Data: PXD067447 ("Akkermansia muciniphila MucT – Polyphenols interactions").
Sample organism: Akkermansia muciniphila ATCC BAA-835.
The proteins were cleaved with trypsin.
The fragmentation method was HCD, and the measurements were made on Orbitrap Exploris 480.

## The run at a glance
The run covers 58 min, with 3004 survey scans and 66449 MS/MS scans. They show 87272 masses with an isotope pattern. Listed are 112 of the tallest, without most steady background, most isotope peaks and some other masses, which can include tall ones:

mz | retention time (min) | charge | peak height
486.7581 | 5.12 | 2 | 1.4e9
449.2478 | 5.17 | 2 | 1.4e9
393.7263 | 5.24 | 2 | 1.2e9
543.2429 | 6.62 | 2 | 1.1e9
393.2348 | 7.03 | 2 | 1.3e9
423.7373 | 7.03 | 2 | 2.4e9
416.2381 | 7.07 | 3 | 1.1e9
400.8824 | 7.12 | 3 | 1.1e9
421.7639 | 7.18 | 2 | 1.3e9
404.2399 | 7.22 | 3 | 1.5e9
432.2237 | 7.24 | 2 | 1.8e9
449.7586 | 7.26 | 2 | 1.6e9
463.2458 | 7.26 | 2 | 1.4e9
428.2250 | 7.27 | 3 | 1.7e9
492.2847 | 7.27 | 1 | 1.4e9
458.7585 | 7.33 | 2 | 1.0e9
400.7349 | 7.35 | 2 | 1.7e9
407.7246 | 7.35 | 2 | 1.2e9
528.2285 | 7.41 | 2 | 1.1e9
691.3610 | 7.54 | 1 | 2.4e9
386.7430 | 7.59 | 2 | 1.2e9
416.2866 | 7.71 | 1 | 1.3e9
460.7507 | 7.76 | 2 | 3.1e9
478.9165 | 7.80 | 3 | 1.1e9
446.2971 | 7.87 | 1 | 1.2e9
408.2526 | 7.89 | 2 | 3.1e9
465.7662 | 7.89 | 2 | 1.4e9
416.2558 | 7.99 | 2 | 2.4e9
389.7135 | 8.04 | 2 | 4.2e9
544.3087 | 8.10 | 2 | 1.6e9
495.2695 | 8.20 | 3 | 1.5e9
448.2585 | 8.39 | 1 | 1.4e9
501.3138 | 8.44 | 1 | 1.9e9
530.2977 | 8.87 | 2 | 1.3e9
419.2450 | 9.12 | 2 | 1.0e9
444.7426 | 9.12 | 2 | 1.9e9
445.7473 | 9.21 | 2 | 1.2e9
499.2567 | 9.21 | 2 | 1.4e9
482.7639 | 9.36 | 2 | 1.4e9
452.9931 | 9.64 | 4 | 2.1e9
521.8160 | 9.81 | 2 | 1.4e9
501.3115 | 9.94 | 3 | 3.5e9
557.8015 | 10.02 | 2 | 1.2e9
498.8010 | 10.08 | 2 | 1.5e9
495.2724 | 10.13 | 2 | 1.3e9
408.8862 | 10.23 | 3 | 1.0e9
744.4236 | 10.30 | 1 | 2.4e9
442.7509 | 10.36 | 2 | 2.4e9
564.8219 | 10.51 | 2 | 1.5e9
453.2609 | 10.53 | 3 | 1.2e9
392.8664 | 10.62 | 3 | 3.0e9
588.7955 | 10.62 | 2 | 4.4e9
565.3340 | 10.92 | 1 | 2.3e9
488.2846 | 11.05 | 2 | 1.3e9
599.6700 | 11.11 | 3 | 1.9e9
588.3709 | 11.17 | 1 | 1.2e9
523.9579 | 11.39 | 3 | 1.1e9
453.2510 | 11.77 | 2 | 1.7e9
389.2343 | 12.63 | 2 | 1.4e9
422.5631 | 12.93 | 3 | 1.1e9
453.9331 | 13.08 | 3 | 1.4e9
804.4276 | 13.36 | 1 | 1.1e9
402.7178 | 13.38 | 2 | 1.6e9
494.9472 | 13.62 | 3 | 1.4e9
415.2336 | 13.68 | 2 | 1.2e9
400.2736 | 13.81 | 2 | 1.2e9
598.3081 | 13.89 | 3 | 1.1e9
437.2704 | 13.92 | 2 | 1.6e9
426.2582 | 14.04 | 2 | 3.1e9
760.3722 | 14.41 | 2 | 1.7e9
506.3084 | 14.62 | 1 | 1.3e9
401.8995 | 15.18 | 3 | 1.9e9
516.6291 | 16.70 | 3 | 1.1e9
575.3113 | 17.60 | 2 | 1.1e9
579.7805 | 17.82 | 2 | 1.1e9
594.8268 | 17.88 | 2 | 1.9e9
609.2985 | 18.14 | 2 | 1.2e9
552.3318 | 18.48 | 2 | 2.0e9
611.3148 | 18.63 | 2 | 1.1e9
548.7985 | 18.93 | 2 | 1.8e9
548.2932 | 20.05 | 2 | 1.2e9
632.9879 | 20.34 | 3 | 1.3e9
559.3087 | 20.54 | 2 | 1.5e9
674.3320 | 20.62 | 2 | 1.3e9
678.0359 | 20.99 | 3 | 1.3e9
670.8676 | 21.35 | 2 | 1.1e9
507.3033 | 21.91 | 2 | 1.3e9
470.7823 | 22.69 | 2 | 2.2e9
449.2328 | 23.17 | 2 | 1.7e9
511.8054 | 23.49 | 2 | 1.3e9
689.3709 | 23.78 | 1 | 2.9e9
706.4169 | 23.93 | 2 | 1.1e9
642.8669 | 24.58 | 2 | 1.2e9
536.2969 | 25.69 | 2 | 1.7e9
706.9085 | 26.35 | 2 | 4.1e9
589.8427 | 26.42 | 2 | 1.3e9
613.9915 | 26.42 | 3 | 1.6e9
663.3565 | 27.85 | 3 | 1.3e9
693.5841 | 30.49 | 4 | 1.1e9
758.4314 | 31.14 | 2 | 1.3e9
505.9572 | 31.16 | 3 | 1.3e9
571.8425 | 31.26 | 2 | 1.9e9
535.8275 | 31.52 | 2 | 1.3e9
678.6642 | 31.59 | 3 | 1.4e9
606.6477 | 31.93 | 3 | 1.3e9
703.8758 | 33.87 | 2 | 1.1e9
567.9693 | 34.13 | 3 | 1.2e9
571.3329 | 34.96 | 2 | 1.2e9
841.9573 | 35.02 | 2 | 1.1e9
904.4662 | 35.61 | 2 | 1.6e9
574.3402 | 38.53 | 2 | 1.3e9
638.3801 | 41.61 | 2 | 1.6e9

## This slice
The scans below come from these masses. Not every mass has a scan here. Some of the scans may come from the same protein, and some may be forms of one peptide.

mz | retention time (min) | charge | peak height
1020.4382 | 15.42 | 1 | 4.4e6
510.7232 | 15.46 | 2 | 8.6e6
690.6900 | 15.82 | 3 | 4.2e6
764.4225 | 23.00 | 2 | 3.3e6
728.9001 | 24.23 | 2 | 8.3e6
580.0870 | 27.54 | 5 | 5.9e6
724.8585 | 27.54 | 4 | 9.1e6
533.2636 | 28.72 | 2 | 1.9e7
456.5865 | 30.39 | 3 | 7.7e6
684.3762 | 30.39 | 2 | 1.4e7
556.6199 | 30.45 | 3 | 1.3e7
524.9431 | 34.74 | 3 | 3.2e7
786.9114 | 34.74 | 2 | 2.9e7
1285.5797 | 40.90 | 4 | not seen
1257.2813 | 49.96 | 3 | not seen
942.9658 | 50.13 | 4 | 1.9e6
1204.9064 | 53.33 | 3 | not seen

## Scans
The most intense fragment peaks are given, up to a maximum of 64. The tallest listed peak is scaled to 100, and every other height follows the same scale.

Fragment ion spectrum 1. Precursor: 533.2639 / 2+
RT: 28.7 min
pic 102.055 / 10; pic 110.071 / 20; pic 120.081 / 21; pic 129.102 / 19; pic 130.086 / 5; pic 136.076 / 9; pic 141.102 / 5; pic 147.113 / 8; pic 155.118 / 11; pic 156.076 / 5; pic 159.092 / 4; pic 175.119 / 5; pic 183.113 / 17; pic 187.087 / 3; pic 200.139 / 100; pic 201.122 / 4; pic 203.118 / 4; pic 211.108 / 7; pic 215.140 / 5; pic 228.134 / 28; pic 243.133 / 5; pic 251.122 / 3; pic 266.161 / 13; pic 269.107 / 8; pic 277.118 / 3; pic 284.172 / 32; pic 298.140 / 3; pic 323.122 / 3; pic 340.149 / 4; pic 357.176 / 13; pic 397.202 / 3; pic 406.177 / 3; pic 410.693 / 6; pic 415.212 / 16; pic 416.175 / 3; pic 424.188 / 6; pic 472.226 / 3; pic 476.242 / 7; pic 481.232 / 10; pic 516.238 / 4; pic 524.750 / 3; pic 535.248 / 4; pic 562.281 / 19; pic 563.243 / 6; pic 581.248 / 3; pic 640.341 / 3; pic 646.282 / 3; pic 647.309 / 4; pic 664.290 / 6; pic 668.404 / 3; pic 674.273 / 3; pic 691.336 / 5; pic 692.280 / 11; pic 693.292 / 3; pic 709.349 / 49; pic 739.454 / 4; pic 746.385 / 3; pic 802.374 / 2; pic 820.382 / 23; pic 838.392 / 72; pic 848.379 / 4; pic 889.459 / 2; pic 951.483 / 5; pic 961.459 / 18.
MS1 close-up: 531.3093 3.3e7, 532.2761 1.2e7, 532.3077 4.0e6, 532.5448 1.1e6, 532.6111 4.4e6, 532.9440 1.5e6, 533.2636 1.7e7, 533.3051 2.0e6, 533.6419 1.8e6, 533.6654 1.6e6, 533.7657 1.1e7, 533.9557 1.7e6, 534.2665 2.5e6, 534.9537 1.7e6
Fragment ions: 102.055 [immonium E]; 110.071 [immonium H]; 120.081 [immonium F]; 129.102 [y1-H2O]; 130.086 [y1-NH3]; 147.113 [y1]; 200.139 [a2]; 211.108 [b2-NH3]; 215.140 [LE-CO internal]; 228.134 [b2]; 243.133 [LE internal]; 266.161 [y2-H2O]; 269.107 [MH internal]; 277.118 [EF internal]; 284.172 [y2]; 340.149 [b3-NH3]; 357.176 [b3]; 397.202 [y3-H2O]; 406.177 [EFF-H2O internal]; 410.693 [y6-H2O^2]; 415.212 [y3]; 416.175 [FMH internal]; 424.188 [EFF internal]; 476.242 [y7^2]; 524.750 [p-NH3^2]; 562.281 [y4]; 563.243 [FFMH internal]; 709.349 [y5]; 820.382 [y6-H2O]; 838.392 [y6]; 951.483 [y7]
Top hit: NLEFFMHK (99%)

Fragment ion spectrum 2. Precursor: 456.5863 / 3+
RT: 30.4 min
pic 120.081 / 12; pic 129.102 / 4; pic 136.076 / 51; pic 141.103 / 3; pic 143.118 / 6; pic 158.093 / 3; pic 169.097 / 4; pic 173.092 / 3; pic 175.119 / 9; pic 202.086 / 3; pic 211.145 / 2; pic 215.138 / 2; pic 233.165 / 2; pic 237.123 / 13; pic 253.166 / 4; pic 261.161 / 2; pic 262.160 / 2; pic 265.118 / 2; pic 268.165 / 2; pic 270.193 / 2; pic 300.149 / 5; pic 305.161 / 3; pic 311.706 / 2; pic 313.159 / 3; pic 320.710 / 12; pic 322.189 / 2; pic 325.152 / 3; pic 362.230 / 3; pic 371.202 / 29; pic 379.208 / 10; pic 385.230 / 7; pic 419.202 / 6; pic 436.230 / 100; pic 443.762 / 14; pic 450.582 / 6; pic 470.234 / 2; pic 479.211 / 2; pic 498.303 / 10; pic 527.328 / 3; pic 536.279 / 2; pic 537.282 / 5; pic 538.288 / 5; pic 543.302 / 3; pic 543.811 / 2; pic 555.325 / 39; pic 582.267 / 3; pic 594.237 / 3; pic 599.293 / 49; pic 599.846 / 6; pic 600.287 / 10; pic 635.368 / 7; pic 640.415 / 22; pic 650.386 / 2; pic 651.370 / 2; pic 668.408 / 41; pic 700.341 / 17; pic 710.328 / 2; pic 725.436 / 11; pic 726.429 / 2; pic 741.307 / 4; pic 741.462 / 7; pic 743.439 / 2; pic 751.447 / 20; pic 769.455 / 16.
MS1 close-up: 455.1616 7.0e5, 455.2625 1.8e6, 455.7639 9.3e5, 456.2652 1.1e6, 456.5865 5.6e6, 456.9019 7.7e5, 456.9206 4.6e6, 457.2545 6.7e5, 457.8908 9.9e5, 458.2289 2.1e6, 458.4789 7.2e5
Fragment ions: 120.081 [immonium F]; 136.076 [immonium Y]; 158.093 [y1-NH3]; 175.119 [y1]; 215.138 [LT internal]; 237.123 [TY-CO internal]; 253.166 [b2-NH3]; 265.118 [TY internal]; 270.193 [b2]; 300.149 [y5^2]; 305.161 [y2-NH3]; 322.189 [y2]; 379.208 [y3]; 385.230 [b7^2]; 419.202 [y4-NH3]; 436.230 [y4]; 450.582 [p-H2O^3]; 498.303 [b4]; 527.328 [a5]; 555.325 [b5]; 582.267 [y5-NH3]; 599.293 [y5]; 640.415 [a6]; 668.408 [b6]; 700.341 [y6]; 741.462 [a7]; 751.447 [b7-H2O]; 769.455 [b7]
Top hit: IRLDGLTYGGFR (99%)

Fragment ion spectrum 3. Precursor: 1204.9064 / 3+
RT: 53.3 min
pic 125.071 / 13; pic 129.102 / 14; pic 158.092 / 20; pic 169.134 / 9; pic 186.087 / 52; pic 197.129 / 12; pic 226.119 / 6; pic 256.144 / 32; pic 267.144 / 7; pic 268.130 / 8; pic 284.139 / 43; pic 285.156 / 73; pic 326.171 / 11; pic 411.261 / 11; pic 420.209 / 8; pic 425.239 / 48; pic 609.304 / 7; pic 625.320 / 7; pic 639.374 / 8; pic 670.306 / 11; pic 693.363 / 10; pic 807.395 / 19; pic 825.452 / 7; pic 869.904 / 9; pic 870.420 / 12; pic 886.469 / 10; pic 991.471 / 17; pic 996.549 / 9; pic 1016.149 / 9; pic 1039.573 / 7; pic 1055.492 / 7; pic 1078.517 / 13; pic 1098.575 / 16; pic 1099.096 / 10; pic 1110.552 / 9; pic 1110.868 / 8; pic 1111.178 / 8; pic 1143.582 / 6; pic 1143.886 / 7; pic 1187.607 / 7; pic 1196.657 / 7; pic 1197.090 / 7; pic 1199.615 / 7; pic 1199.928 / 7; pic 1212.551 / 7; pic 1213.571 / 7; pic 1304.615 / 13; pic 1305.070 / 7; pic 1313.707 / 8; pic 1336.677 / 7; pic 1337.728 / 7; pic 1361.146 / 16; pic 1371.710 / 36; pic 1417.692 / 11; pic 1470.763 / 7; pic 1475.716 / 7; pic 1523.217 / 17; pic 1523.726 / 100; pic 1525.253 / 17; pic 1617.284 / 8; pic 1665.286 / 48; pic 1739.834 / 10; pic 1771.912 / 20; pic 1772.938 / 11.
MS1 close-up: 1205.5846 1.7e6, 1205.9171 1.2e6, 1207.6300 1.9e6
Fragment ions: 129.102 [y1-H2O]; 158.092 [a2]; 186.087 [b2]; 267.144 [b3-H2O]; 268.130 [b3-NH3]; 285.156 [b3]; 326.171 [PDI internal]; 420.209 [y4]; 609.304 [PWPDI internal]; 625.320 [PDILAD internal]; 670.306 [y6]; 869.904 [y16^2]; 1055.492 [y9]; 1523.217 [y28^2]
Top hit: NAVPWPDILADYSLMSTPGKGWSAAWQSYSGEK (90%)

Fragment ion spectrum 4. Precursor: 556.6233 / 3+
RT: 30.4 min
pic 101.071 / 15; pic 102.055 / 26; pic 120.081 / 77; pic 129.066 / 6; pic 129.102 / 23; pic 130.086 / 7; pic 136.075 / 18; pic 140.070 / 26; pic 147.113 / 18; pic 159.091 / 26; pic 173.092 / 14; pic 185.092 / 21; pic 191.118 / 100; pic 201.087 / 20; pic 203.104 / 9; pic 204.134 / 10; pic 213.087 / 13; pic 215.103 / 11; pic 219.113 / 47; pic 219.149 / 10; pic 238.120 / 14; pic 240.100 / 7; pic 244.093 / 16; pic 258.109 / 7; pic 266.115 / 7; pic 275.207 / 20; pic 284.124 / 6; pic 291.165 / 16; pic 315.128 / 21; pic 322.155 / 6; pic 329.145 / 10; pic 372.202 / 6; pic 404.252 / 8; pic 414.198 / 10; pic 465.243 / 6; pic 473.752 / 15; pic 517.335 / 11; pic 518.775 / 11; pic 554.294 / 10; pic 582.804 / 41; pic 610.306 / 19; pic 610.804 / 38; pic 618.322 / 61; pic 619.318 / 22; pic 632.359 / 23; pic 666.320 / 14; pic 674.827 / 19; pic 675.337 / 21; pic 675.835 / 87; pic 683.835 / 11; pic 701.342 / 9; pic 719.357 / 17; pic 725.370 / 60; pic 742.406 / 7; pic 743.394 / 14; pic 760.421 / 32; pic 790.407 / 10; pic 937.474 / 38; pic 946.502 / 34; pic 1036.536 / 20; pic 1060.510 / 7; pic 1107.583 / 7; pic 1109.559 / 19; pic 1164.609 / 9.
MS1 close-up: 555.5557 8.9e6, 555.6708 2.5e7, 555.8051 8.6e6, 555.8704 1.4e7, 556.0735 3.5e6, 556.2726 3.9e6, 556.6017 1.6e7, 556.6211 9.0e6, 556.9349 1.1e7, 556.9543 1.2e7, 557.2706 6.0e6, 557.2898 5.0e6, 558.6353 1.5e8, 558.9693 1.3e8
Fragment ions: 101.071 [AG-CO internal]; 102.055 [immonium E]; 120.081 [immonium F]; 129.066 [AG internal]; 129.102 [y1-H2O]; 130.086 [y1-NH3]; 147.113 [y1]; 191.118 [a2]; 204.134 [y2]; 215.103 [VD internal]; 219.113 [b2]; 244.093 [DAG internal]; 291.165 [y3]; 315.128 [DAGA internal]; 518.775 [y9^2]; 554.294 [y10^2]; 582.804 [y11^2]; 618.322 [y12^2]; 675.835 [y13^2]; 725.370 [y14^2]; 790.407 [y7]; 937.474 [y8]; 1036.536 [y9]; 1107.583 [y10]; 1164.609 [y11]
Top hit: AFVDAGAVFDREVSGK (90%)
Likely interfering peptide: ETAEQYWQDLEKK, charge 3, m/z 556.60; its peaks: 275.207 [y2]; 404.252 [y3]; 517.335 [y4]; 632.359 [y5]; 760.421 [y6]; 946.502 [y7]; 1109.559 [y8]

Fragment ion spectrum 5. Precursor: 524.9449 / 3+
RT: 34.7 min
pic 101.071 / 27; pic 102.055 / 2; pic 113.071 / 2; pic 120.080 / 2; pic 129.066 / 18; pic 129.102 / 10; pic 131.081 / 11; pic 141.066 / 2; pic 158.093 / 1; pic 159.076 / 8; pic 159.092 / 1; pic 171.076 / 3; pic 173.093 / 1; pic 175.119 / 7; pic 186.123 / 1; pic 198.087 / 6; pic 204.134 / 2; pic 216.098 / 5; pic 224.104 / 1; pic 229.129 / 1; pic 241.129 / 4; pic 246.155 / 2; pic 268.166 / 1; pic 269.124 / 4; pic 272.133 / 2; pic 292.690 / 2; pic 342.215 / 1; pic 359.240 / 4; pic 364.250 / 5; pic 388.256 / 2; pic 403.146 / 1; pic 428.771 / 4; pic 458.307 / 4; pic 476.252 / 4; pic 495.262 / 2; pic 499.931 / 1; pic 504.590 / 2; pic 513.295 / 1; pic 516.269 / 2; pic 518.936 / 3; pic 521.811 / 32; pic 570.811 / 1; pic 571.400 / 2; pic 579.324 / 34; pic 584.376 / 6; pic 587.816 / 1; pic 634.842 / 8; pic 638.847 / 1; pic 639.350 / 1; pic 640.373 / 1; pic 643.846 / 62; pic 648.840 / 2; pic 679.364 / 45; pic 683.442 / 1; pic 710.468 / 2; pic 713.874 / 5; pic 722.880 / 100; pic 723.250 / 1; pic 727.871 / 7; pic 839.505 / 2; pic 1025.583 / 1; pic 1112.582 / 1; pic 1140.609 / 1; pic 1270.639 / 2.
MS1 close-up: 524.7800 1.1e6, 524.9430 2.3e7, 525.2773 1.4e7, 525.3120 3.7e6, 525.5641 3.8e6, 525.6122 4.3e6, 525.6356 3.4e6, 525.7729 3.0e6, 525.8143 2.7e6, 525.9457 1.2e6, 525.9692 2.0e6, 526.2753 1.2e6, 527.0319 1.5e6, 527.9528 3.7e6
Fragment ions: 101.071 [a2]; 102.055 [immonium E]; 129.066 [b2]; 131.081 [AS-CO internal]; 141.066 [AS-H2O internal]; 158.093 [y1-NH3]; 159.076 [AS internal]; 159.092 [immonium W]; 175.119 [y1]; 198.087 [b3-H2O]; 216.098 [b3]; 229.129 [y2-NH3]; 246.155 [y2]; 269.124 [b4-H2O]; 342.215 [y3-NH3]; 359.240 [y3]; 364.250 [y6^2]; 403.146 [SAED internal]; 428.771 [y7^2]; 458.307 [y4]; 513.295 [y8-NH3^2]; 518.936 [p-H2O^3]; 521.811 [y8^2]; 570.811 [y9-NH3^2]; 579.324 [y9^2]; 634.842 [y10-H2O^2]; 643.846 [y10^2]; 679.364 [y11^2]; 710.468 [y6-NH3]; 713.874 [y12-H2O^2]; 722.880 [y12^2]; 839.505 [y7-NH3]; 1025.583 [y8-NH3]; 1140.609 [y9-NH3]
Top hit: GASAEDWERIVLAR (99%)

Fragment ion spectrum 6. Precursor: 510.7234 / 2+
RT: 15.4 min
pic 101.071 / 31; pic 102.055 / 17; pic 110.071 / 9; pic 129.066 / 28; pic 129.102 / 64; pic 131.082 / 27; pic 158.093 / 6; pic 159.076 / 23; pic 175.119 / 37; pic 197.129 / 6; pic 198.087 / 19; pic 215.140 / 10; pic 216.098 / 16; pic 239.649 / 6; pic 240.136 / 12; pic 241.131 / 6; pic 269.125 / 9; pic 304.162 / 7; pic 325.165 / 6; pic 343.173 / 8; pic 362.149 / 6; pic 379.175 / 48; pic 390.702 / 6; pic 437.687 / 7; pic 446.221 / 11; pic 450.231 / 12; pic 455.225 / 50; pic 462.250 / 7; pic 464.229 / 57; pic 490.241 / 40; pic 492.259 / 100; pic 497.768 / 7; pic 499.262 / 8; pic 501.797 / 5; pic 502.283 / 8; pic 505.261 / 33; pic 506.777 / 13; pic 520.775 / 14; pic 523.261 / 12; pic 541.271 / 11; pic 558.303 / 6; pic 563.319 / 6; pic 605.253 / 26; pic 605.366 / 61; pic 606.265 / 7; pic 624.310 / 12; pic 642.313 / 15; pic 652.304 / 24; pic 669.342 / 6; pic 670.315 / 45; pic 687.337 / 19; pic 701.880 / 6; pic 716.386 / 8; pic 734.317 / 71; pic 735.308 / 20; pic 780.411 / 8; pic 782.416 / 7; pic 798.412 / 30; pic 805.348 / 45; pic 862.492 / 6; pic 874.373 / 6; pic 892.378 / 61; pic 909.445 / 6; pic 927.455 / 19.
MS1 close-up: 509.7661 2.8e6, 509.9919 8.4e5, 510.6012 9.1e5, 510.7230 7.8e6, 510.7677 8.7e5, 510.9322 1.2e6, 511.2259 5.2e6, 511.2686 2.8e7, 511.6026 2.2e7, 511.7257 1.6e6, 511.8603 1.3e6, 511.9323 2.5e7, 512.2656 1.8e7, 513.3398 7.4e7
Compared with scan 5, this peptide measures about 552.38 Da lighter. Shared peaks include scan 5's b2, b3 and y1.
Fragment ions: 101.071 [a2]; 102.055 [immonium E]; 129.066 [b2]; 158.093 [y1-NH3]; 175.119 [y1]; 198.087 [b3-H2O]; 216.098 [b3]; 269.125 [b4-H2O]; 304.162 [y2]; 437.687 [y7-H2O^2]; 490.241 [y3]; 734.317 [y5]; 805.348 [y6]; 874.373 [y7-H2O]; 892.378 [y7]
Top hit: GASAEDWER (99%)
Likely interfering peptide: EGRPTEKEILTCR, charge 3, m/z 511.27; its peaks: 343.173 [b3]; 379.175 [y3]; 492.259 [y4]; 541.271 [b5]; 670.315 [b6]; 798.412 [b7]; 927.455 [b8]

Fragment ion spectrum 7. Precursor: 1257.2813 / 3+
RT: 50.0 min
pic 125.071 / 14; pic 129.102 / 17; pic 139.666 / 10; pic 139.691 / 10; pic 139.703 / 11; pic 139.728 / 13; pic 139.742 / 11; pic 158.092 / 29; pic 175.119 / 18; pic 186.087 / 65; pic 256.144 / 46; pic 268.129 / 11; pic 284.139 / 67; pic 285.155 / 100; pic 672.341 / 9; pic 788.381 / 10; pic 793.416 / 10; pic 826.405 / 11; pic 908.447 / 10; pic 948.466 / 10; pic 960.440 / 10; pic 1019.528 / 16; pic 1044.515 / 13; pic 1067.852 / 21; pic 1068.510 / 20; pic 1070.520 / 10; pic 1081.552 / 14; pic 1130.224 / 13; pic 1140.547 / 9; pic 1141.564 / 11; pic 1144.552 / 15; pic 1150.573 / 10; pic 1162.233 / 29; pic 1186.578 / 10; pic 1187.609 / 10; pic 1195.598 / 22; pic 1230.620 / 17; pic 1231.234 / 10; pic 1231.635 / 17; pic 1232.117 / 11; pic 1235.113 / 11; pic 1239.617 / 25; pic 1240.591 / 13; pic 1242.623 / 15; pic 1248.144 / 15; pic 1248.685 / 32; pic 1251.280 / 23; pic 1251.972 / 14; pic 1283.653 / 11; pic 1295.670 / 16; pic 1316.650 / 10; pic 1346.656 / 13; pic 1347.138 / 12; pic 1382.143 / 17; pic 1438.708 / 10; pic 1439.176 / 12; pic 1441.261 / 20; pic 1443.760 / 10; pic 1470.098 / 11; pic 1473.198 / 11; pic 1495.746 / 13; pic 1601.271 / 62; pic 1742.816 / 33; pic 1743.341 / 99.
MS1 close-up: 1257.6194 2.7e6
Fragment ions: 158.092 [a2]; 175.119 [y1]; 186.087 [b2]; 268.129 [b3-NH3]; 285.155 [b3]; 826.405 [y7]; 1070.520 [b20-NH3^2]; 1140.547 [y9]; 1162.233 [y31^3]; 1235.113 [b23-H2O^2]; 1251.280 [p-NH3^3]; 1382.143 [y25^2]; 1438.708 [y26^2]; 1601.271 [y29^2]; 1742.816 [y31^2]
Top hit: NAVPWPDILADYSLMSTPGKGWSAAWQSYSGEKR with an M+1 precursor (60%)

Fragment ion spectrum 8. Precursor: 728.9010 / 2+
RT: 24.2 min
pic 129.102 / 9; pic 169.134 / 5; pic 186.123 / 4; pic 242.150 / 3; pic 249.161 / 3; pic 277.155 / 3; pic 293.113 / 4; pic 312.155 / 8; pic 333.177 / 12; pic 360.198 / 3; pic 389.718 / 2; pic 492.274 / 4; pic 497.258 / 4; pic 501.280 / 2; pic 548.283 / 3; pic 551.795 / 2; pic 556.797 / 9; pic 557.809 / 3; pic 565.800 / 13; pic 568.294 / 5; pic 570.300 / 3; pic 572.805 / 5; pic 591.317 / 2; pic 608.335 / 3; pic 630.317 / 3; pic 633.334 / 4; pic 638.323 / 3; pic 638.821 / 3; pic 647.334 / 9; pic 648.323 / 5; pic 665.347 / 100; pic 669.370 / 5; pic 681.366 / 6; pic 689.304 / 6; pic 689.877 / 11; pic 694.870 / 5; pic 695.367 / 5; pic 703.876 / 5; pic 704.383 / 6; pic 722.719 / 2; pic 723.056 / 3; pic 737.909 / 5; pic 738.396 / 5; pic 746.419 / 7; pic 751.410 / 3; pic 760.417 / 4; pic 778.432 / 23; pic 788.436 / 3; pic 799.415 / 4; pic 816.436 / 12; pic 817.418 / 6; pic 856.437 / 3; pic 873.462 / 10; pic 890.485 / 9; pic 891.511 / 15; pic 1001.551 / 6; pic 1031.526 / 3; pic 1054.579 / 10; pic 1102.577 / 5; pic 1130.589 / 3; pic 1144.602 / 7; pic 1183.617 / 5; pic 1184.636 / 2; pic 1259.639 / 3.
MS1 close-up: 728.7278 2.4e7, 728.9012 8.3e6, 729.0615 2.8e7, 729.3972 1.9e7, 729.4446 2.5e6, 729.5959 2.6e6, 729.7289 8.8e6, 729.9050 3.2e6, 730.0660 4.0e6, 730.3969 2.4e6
Fragment ions: 242.150 [b3]; 360.198 [y4]; 551.795 [y11^2]; 608.335 [y12^2]; 633.334 [b14-NH3^2]; 689.304 [y7]; 1031.526 [y10]; 1102.577 [y11]
Top hit: GLAIATLKPECGGAR (80%) or GLALATLKPECGGAR (10%)
Mass alone cannot separate the I and L versions.
Likely interfering peptide: QAVRDVFGKEYLLPAHQGR, charge 3, m/z 728.73; its peaks: 497.258 [y4]; 568.294 [y5]; 570.300 [b5]; 665.347 [y6]; 669.370 [b6]; 778.432 [y7]; 816.436 [b7]; 873.462 [b8]; 891.511 [y8]; 1001.551 [b9]; 1054.579 [y9]; 1130.589 [b10]; 1183.617 [y10]

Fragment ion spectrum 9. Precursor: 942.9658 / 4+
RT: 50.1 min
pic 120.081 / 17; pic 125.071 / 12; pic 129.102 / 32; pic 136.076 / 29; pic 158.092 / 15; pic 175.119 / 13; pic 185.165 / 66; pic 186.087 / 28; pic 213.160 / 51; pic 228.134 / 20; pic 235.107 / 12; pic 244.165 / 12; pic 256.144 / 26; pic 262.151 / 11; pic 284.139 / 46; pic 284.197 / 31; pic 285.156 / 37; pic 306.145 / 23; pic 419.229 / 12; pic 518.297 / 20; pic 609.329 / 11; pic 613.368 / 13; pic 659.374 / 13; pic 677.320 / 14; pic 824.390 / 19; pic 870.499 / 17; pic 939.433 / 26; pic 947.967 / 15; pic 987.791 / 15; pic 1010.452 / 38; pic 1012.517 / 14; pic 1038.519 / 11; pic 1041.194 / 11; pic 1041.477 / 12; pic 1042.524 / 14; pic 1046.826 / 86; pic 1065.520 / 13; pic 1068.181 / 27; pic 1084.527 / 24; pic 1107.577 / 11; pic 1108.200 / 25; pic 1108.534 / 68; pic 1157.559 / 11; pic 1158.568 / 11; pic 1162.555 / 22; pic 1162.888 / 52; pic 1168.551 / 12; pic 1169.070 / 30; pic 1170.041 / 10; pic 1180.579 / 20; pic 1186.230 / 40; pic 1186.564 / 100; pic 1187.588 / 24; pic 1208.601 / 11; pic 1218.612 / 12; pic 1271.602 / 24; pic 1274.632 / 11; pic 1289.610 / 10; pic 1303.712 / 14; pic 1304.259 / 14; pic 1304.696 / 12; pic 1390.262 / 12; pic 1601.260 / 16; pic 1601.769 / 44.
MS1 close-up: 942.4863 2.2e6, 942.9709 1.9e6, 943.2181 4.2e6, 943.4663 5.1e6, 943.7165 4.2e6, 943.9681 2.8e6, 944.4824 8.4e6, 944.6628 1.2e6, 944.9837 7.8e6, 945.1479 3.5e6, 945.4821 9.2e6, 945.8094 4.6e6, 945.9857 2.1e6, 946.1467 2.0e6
Relative to scan 3, the neutral mass is about 156.14 Da heavier. The peaks in common include scan 3's b2 and b3. Shifted by that mass, divided by the ion's charge: scan 3's y16^2 to 947.967 (y17^2 here), y28^2 to 1601.260 (y29^2 here).
Fragment ions: 136.076 [immonium Y]; 158.092 [a2]; 175.119 [y1]; 186.087 [b2]; 285.156 [b3]; 947.967 [y17^2]; 1601.260 [y29^2]; 1601.769 [y29^2 iso1]
Top hit: NAVPWPDILADYSLMSTPGKGWSAAWQSYSGEKR (60%)

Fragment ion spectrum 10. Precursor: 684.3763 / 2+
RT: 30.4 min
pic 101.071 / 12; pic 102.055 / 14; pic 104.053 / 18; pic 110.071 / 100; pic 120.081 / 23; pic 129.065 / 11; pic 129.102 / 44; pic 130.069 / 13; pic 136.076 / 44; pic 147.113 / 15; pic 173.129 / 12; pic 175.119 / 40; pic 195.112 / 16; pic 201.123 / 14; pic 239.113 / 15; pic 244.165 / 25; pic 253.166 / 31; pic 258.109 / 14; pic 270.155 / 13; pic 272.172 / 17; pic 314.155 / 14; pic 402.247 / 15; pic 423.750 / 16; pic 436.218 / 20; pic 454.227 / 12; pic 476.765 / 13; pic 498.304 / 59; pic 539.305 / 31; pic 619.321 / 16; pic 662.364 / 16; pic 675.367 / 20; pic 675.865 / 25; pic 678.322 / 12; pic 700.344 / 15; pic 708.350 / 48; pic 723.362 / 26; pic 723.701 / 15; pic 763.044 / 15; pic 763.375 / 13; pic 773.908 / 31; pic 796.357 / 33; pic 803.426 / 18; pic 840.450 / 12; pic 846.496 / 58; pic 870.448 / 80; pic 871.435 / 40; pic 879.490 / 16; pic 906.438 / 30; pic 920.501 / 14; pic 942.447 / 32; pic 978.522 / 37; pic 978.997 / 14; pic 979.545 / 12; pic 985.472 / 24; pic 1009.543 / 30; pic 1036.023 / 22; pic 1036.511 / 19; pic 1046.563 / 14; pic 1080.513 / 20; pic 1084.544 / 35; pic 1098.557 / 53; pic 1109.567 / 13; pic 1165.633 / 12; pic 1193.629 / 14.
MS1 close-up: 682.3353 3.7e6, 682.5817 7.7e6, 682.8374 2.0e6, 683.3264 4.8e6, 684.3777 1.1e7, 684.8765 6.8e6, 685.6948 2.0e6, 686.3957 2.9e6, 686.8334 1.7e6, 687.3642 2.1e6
Same neutral mass as scan 2, at another charge and at about the same time. The peaks in common include scan 2's b4, y1 and y6.
Fragment ions: 120.081 [immonium F]; 136.076 [immonium Y]; 175.119 [y1]; 253.166 [b2-NH3]; 498.304 [b4]; 619.321 [y11-NH3^2]; 675.367 [p-H2O^2]; 675.865 [p-NH3^2]; 700.344 [y6]; 870.448 [y8]; 985.472 [y9]; 1046.563 [b10]; 1098.557 [y10]; 1165.633 [a11]; 1193.629 [b11]
Top hit: IRLDGLTYGGFR (99%)

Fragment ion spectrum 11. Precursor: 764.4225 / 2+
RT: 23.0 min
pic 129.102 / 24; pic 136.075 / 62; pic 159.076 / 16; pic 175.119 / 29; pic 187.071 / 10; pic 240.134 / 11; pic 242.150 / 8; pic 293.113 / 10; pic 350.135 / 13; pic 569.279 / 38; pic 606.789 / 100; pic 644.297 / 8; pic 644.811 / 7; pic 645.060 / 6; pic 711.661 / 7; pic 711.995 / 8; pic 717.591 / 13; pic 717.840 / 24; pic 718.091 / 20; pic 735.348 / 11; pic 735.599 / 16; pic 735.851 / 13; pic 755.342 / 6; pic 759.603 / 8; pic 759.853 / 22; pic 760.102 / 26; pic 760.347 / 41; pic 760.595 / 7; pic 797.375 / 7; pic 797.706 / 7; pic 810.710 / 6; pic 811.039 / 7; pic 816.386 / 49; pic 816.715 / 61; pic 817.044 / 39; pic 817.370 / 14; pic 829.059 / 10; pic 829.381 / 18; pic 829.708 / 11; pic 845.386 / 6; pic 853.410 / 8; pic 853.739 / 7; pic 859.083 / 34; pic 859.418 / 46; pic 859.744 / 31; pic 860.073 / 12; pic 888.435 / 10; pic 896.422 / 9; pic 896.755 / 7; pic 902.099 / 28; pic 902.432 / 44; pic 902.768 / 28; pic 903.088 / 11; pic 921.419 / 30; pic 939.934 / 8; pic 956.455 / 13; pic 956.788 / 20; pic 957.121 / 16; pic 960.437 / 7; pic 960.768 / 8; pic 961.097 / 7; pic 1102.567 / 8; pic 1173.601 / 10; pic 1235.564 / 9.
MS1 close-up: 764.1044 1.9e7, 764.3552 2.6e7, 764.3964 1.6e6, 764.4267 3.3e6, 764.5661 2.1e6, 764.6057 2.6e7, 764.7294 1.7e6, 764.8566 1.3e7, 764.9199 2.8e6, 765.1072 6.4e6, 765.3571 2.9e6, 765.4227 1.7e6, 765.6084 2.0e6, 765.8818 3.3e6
Fragment ions: 175.119 [y1]; 242.150 [b3]; 760.347 [y7]; 888.435 [y8]; 1102.567 [y10]; 1173.601 [y11]
Top hit: GLAIATLKPEC(pam)GGAR (30%) or GLALATLKPEC(pam)GGAR (5%)
Mass alone cannot separate the I and L versions.

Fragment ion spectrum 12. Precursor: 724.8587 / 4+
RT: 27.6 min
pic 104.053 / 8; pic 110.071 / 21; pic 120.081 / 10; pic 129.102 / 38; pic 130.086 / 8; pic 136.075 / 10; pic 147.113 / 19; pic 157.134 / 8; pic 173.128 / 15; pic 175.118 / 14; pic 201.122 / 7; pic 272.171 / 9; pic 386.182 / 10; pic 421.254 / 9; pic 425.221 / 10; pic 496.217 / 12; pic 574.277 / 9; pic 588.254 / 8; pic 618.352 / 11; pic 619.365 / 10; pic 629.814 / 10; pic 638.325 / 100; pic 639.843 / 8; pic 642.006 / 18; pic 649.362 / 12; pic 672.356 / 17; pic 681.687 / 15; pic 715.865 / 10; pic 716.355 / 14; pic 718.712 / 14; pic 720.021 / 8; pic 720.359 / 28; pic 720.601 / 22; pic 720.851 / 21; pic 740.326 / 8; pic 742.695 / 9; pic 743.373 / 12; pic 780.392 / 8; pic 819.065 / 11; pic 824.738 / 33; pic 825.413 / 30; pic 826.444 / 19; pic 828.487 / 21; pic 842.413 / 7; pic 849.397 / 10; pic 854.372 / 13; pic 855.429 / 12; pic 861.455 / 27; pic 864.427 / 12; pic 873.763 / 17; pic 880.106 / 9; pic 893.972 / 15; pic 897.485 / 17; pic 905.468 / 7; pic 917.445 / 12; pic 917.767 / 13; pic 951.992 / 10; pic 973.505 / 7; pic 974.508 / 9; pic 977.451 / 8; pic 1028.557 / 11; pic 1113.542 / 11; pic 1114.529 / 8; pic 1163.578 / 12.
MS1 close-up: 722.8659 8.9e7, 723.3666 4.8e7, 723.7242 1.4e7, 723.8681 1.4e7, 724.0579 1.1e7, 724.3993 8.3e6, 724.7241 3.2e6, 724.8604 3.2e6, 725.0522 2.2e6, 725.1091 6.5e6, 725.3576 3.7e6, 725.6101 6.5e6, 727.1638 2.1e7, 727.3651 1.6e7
Fragment ions: 104.053 [immonium M]; 110.071 [immonium H]; 120.081 [immonium F]; 129.102 [y1-H2O]; 130.086 [y1-NH3]; 136.075 [immonium Y]; 147.113 [y1]; 425.221 [y3]; 496.217 [y8^2]; 588.254 [y10^2]; 681.687 [b18^3]; 720.359 [p-H2O^4]; 720.601 [p-NH3^4]; 720.851 [p-NH3^4 iso1]; 740.326 [y6]; 743.373 [b20^3]; 824.738 [b22^3]; 854.372 [y7]; 861.455 [b15^2]; 873.763 [b23^3]; 917.445 [b24^3]; 1028.557 [b10-H2O]
Top hit: IRLDGLTYGGFRKEDSPHNAEDFMK (90%)

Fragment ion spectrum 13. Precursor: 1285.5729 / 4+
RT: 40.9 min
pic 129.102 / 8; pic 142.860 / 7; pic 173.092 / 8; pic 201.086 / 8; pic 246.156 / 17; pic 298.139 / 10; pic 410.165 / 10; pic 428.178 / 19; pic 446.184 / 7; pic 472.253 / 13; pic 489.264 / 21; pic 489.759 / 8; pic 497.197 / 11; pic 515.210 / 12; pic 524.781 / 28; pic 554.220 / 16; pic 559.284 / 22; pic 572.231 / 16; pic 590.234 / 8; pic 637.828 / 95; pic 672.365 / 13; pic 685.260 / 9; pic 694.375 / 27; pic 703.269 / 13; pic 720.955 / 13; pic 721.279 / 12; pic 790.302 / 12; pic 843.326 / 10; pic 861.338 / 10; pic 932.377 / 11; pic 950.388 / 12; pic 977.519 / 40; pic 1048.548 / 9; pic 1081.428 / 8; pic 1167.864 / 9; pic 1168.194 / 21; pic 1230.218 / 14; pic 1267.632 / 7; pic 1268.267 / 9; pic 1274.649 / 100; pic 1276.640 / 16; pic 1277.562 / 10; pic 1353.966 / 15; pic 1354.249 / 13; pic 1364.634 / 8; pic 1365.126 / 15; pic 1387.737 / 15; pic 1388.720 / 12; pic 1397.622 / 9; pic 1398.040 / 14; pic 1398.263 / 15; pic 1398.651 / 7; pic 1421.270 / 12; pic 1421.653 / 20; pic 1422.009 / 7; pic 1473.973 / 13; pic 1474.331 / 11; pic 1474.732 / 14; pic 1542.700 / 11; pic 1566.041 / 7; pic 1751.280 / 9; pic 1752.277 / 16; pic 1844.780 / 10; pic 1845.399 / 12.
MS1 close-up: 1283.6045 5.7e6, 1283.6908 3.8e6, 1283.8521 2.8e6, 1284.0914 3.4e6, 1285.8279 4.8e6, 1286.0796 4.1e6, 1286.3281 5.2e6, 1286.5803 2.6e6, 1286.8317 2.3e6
Fragment ions: none made
Top hit: none found

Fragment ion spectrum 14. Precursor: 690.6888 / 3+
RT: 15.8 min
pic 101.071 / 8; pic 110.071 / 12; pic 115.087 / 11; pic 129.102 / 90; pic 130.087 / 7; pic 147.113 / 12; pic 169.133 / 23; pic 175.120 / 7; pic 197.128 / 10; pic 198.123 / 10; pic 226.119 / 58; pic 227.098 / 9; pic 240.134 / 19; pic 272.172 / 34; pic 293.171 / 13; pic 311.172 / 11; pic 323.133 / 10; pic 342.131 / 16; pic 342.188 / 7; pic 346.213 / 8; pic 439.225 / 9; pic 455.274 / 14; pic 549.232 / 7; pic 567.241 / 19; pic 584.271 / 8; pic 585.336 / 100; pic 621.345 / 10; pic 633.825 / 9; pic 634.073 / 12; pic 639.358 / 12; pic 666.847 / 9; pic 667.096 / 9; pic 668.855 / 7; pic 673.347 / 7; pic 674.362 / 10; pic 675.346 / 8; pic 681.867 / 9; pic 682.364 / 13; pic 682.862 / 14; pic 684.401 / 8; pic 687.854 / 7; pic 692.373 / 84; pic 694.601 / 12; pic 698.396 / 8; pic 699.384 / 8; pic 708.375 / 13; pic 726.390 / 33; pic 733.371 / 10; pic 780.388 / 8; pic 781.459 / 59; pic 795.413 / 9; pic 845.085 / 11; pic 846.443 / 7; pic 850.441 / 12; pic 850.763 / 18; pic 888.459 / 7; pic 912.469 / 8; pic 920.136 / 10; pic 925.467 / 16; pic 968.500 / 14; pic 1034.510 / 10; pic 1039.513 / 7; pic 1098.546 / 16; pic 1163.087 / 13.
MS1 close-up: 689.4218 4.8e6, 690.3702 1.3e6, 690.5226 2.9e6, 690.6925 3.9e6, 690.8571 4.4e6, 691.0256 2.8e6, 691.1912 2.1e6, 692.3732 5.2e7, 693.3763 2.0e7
Fragment ions: none made
Top hit: none found

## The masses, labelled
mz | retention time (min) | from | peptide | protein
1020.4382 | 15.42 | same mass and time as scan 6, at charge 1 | GASAEDWER | Uncharacterized protein (B2UMP8)
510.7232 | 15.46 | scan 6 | GASAEDWER | Uncharacterized protein (B2UMP8)
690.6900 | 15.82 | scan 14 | not assigned | -
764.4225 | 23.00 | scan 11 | GLAIATLKPEC(pam)GGAR (only a guess) | Uncharacterized protein (B2UMP8), if the peptide is right
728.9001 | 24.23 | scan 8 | GLAIATLKPECGGAR (I or L uncertain) | Uncharacterized protein (B2UMP8)
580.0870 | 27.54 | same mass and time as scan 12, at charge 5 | IRLDGLTYGGFRKEDSPHNAEDFMK | Uncharacterized protein (B2UMP8)
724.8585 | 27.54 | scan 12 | IRLDGLTYGGFRKEDSPHNAEDFMK | Uncharacterized protein (B2UMP8)
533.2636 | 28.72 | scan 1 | NLEFFMHK | Uncharacterized protein (B2UMP8)
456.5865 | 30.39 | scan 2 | IRLDGLTYGGFR | Uncharacterized protein (B2UMP8)
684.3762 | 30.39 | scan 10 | IRLDGLTYGGFR | Uncharacterized protein (B2UMP8)
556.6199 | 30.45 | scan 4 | AFVDAGAVFDREVSGK | Uncharacterized protein (B2UMP8)
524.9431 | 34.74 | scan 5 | GASAEDWERIVLAR | Uncharacterized protein (B2UMP8)
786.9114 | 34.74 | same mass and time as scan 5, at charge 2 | GASAEDWERIVLAR | Uncharacterized protein (B2UMP8)
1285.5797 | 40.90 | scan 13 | not assigned | -
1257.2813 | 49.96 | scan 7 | NAVPWPDILADYSLMSTPGKGWSAAWQSYSGEKR with an M+1 precursor (uncertain) | Uncharacterized protein (B2UMP8), if the peptide is right
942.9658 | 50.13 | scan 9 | NAVPWPDILADYSLMSTPGKGWSAAWQSYSGEKR (uncertain) | Uncharacterized protein (B2UMP8), if the peptide is right
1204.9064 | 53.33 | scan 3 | NAVPWPDILADYSLMSTPGKGWSAAWQSYSGEK | Uncharacterized protein (B2UMP8)

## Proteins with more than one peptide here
- Scans 1, 2, 3, 4, 5, 6, 8, 10 and 12: 8 peptides of Uncharacterized protein (Amuc_1786, B2UMP8). These scans cover residues 44-81, 98-130 and 206-245 of its 278 residues. Scans 7, 9 and 11 may belong here too.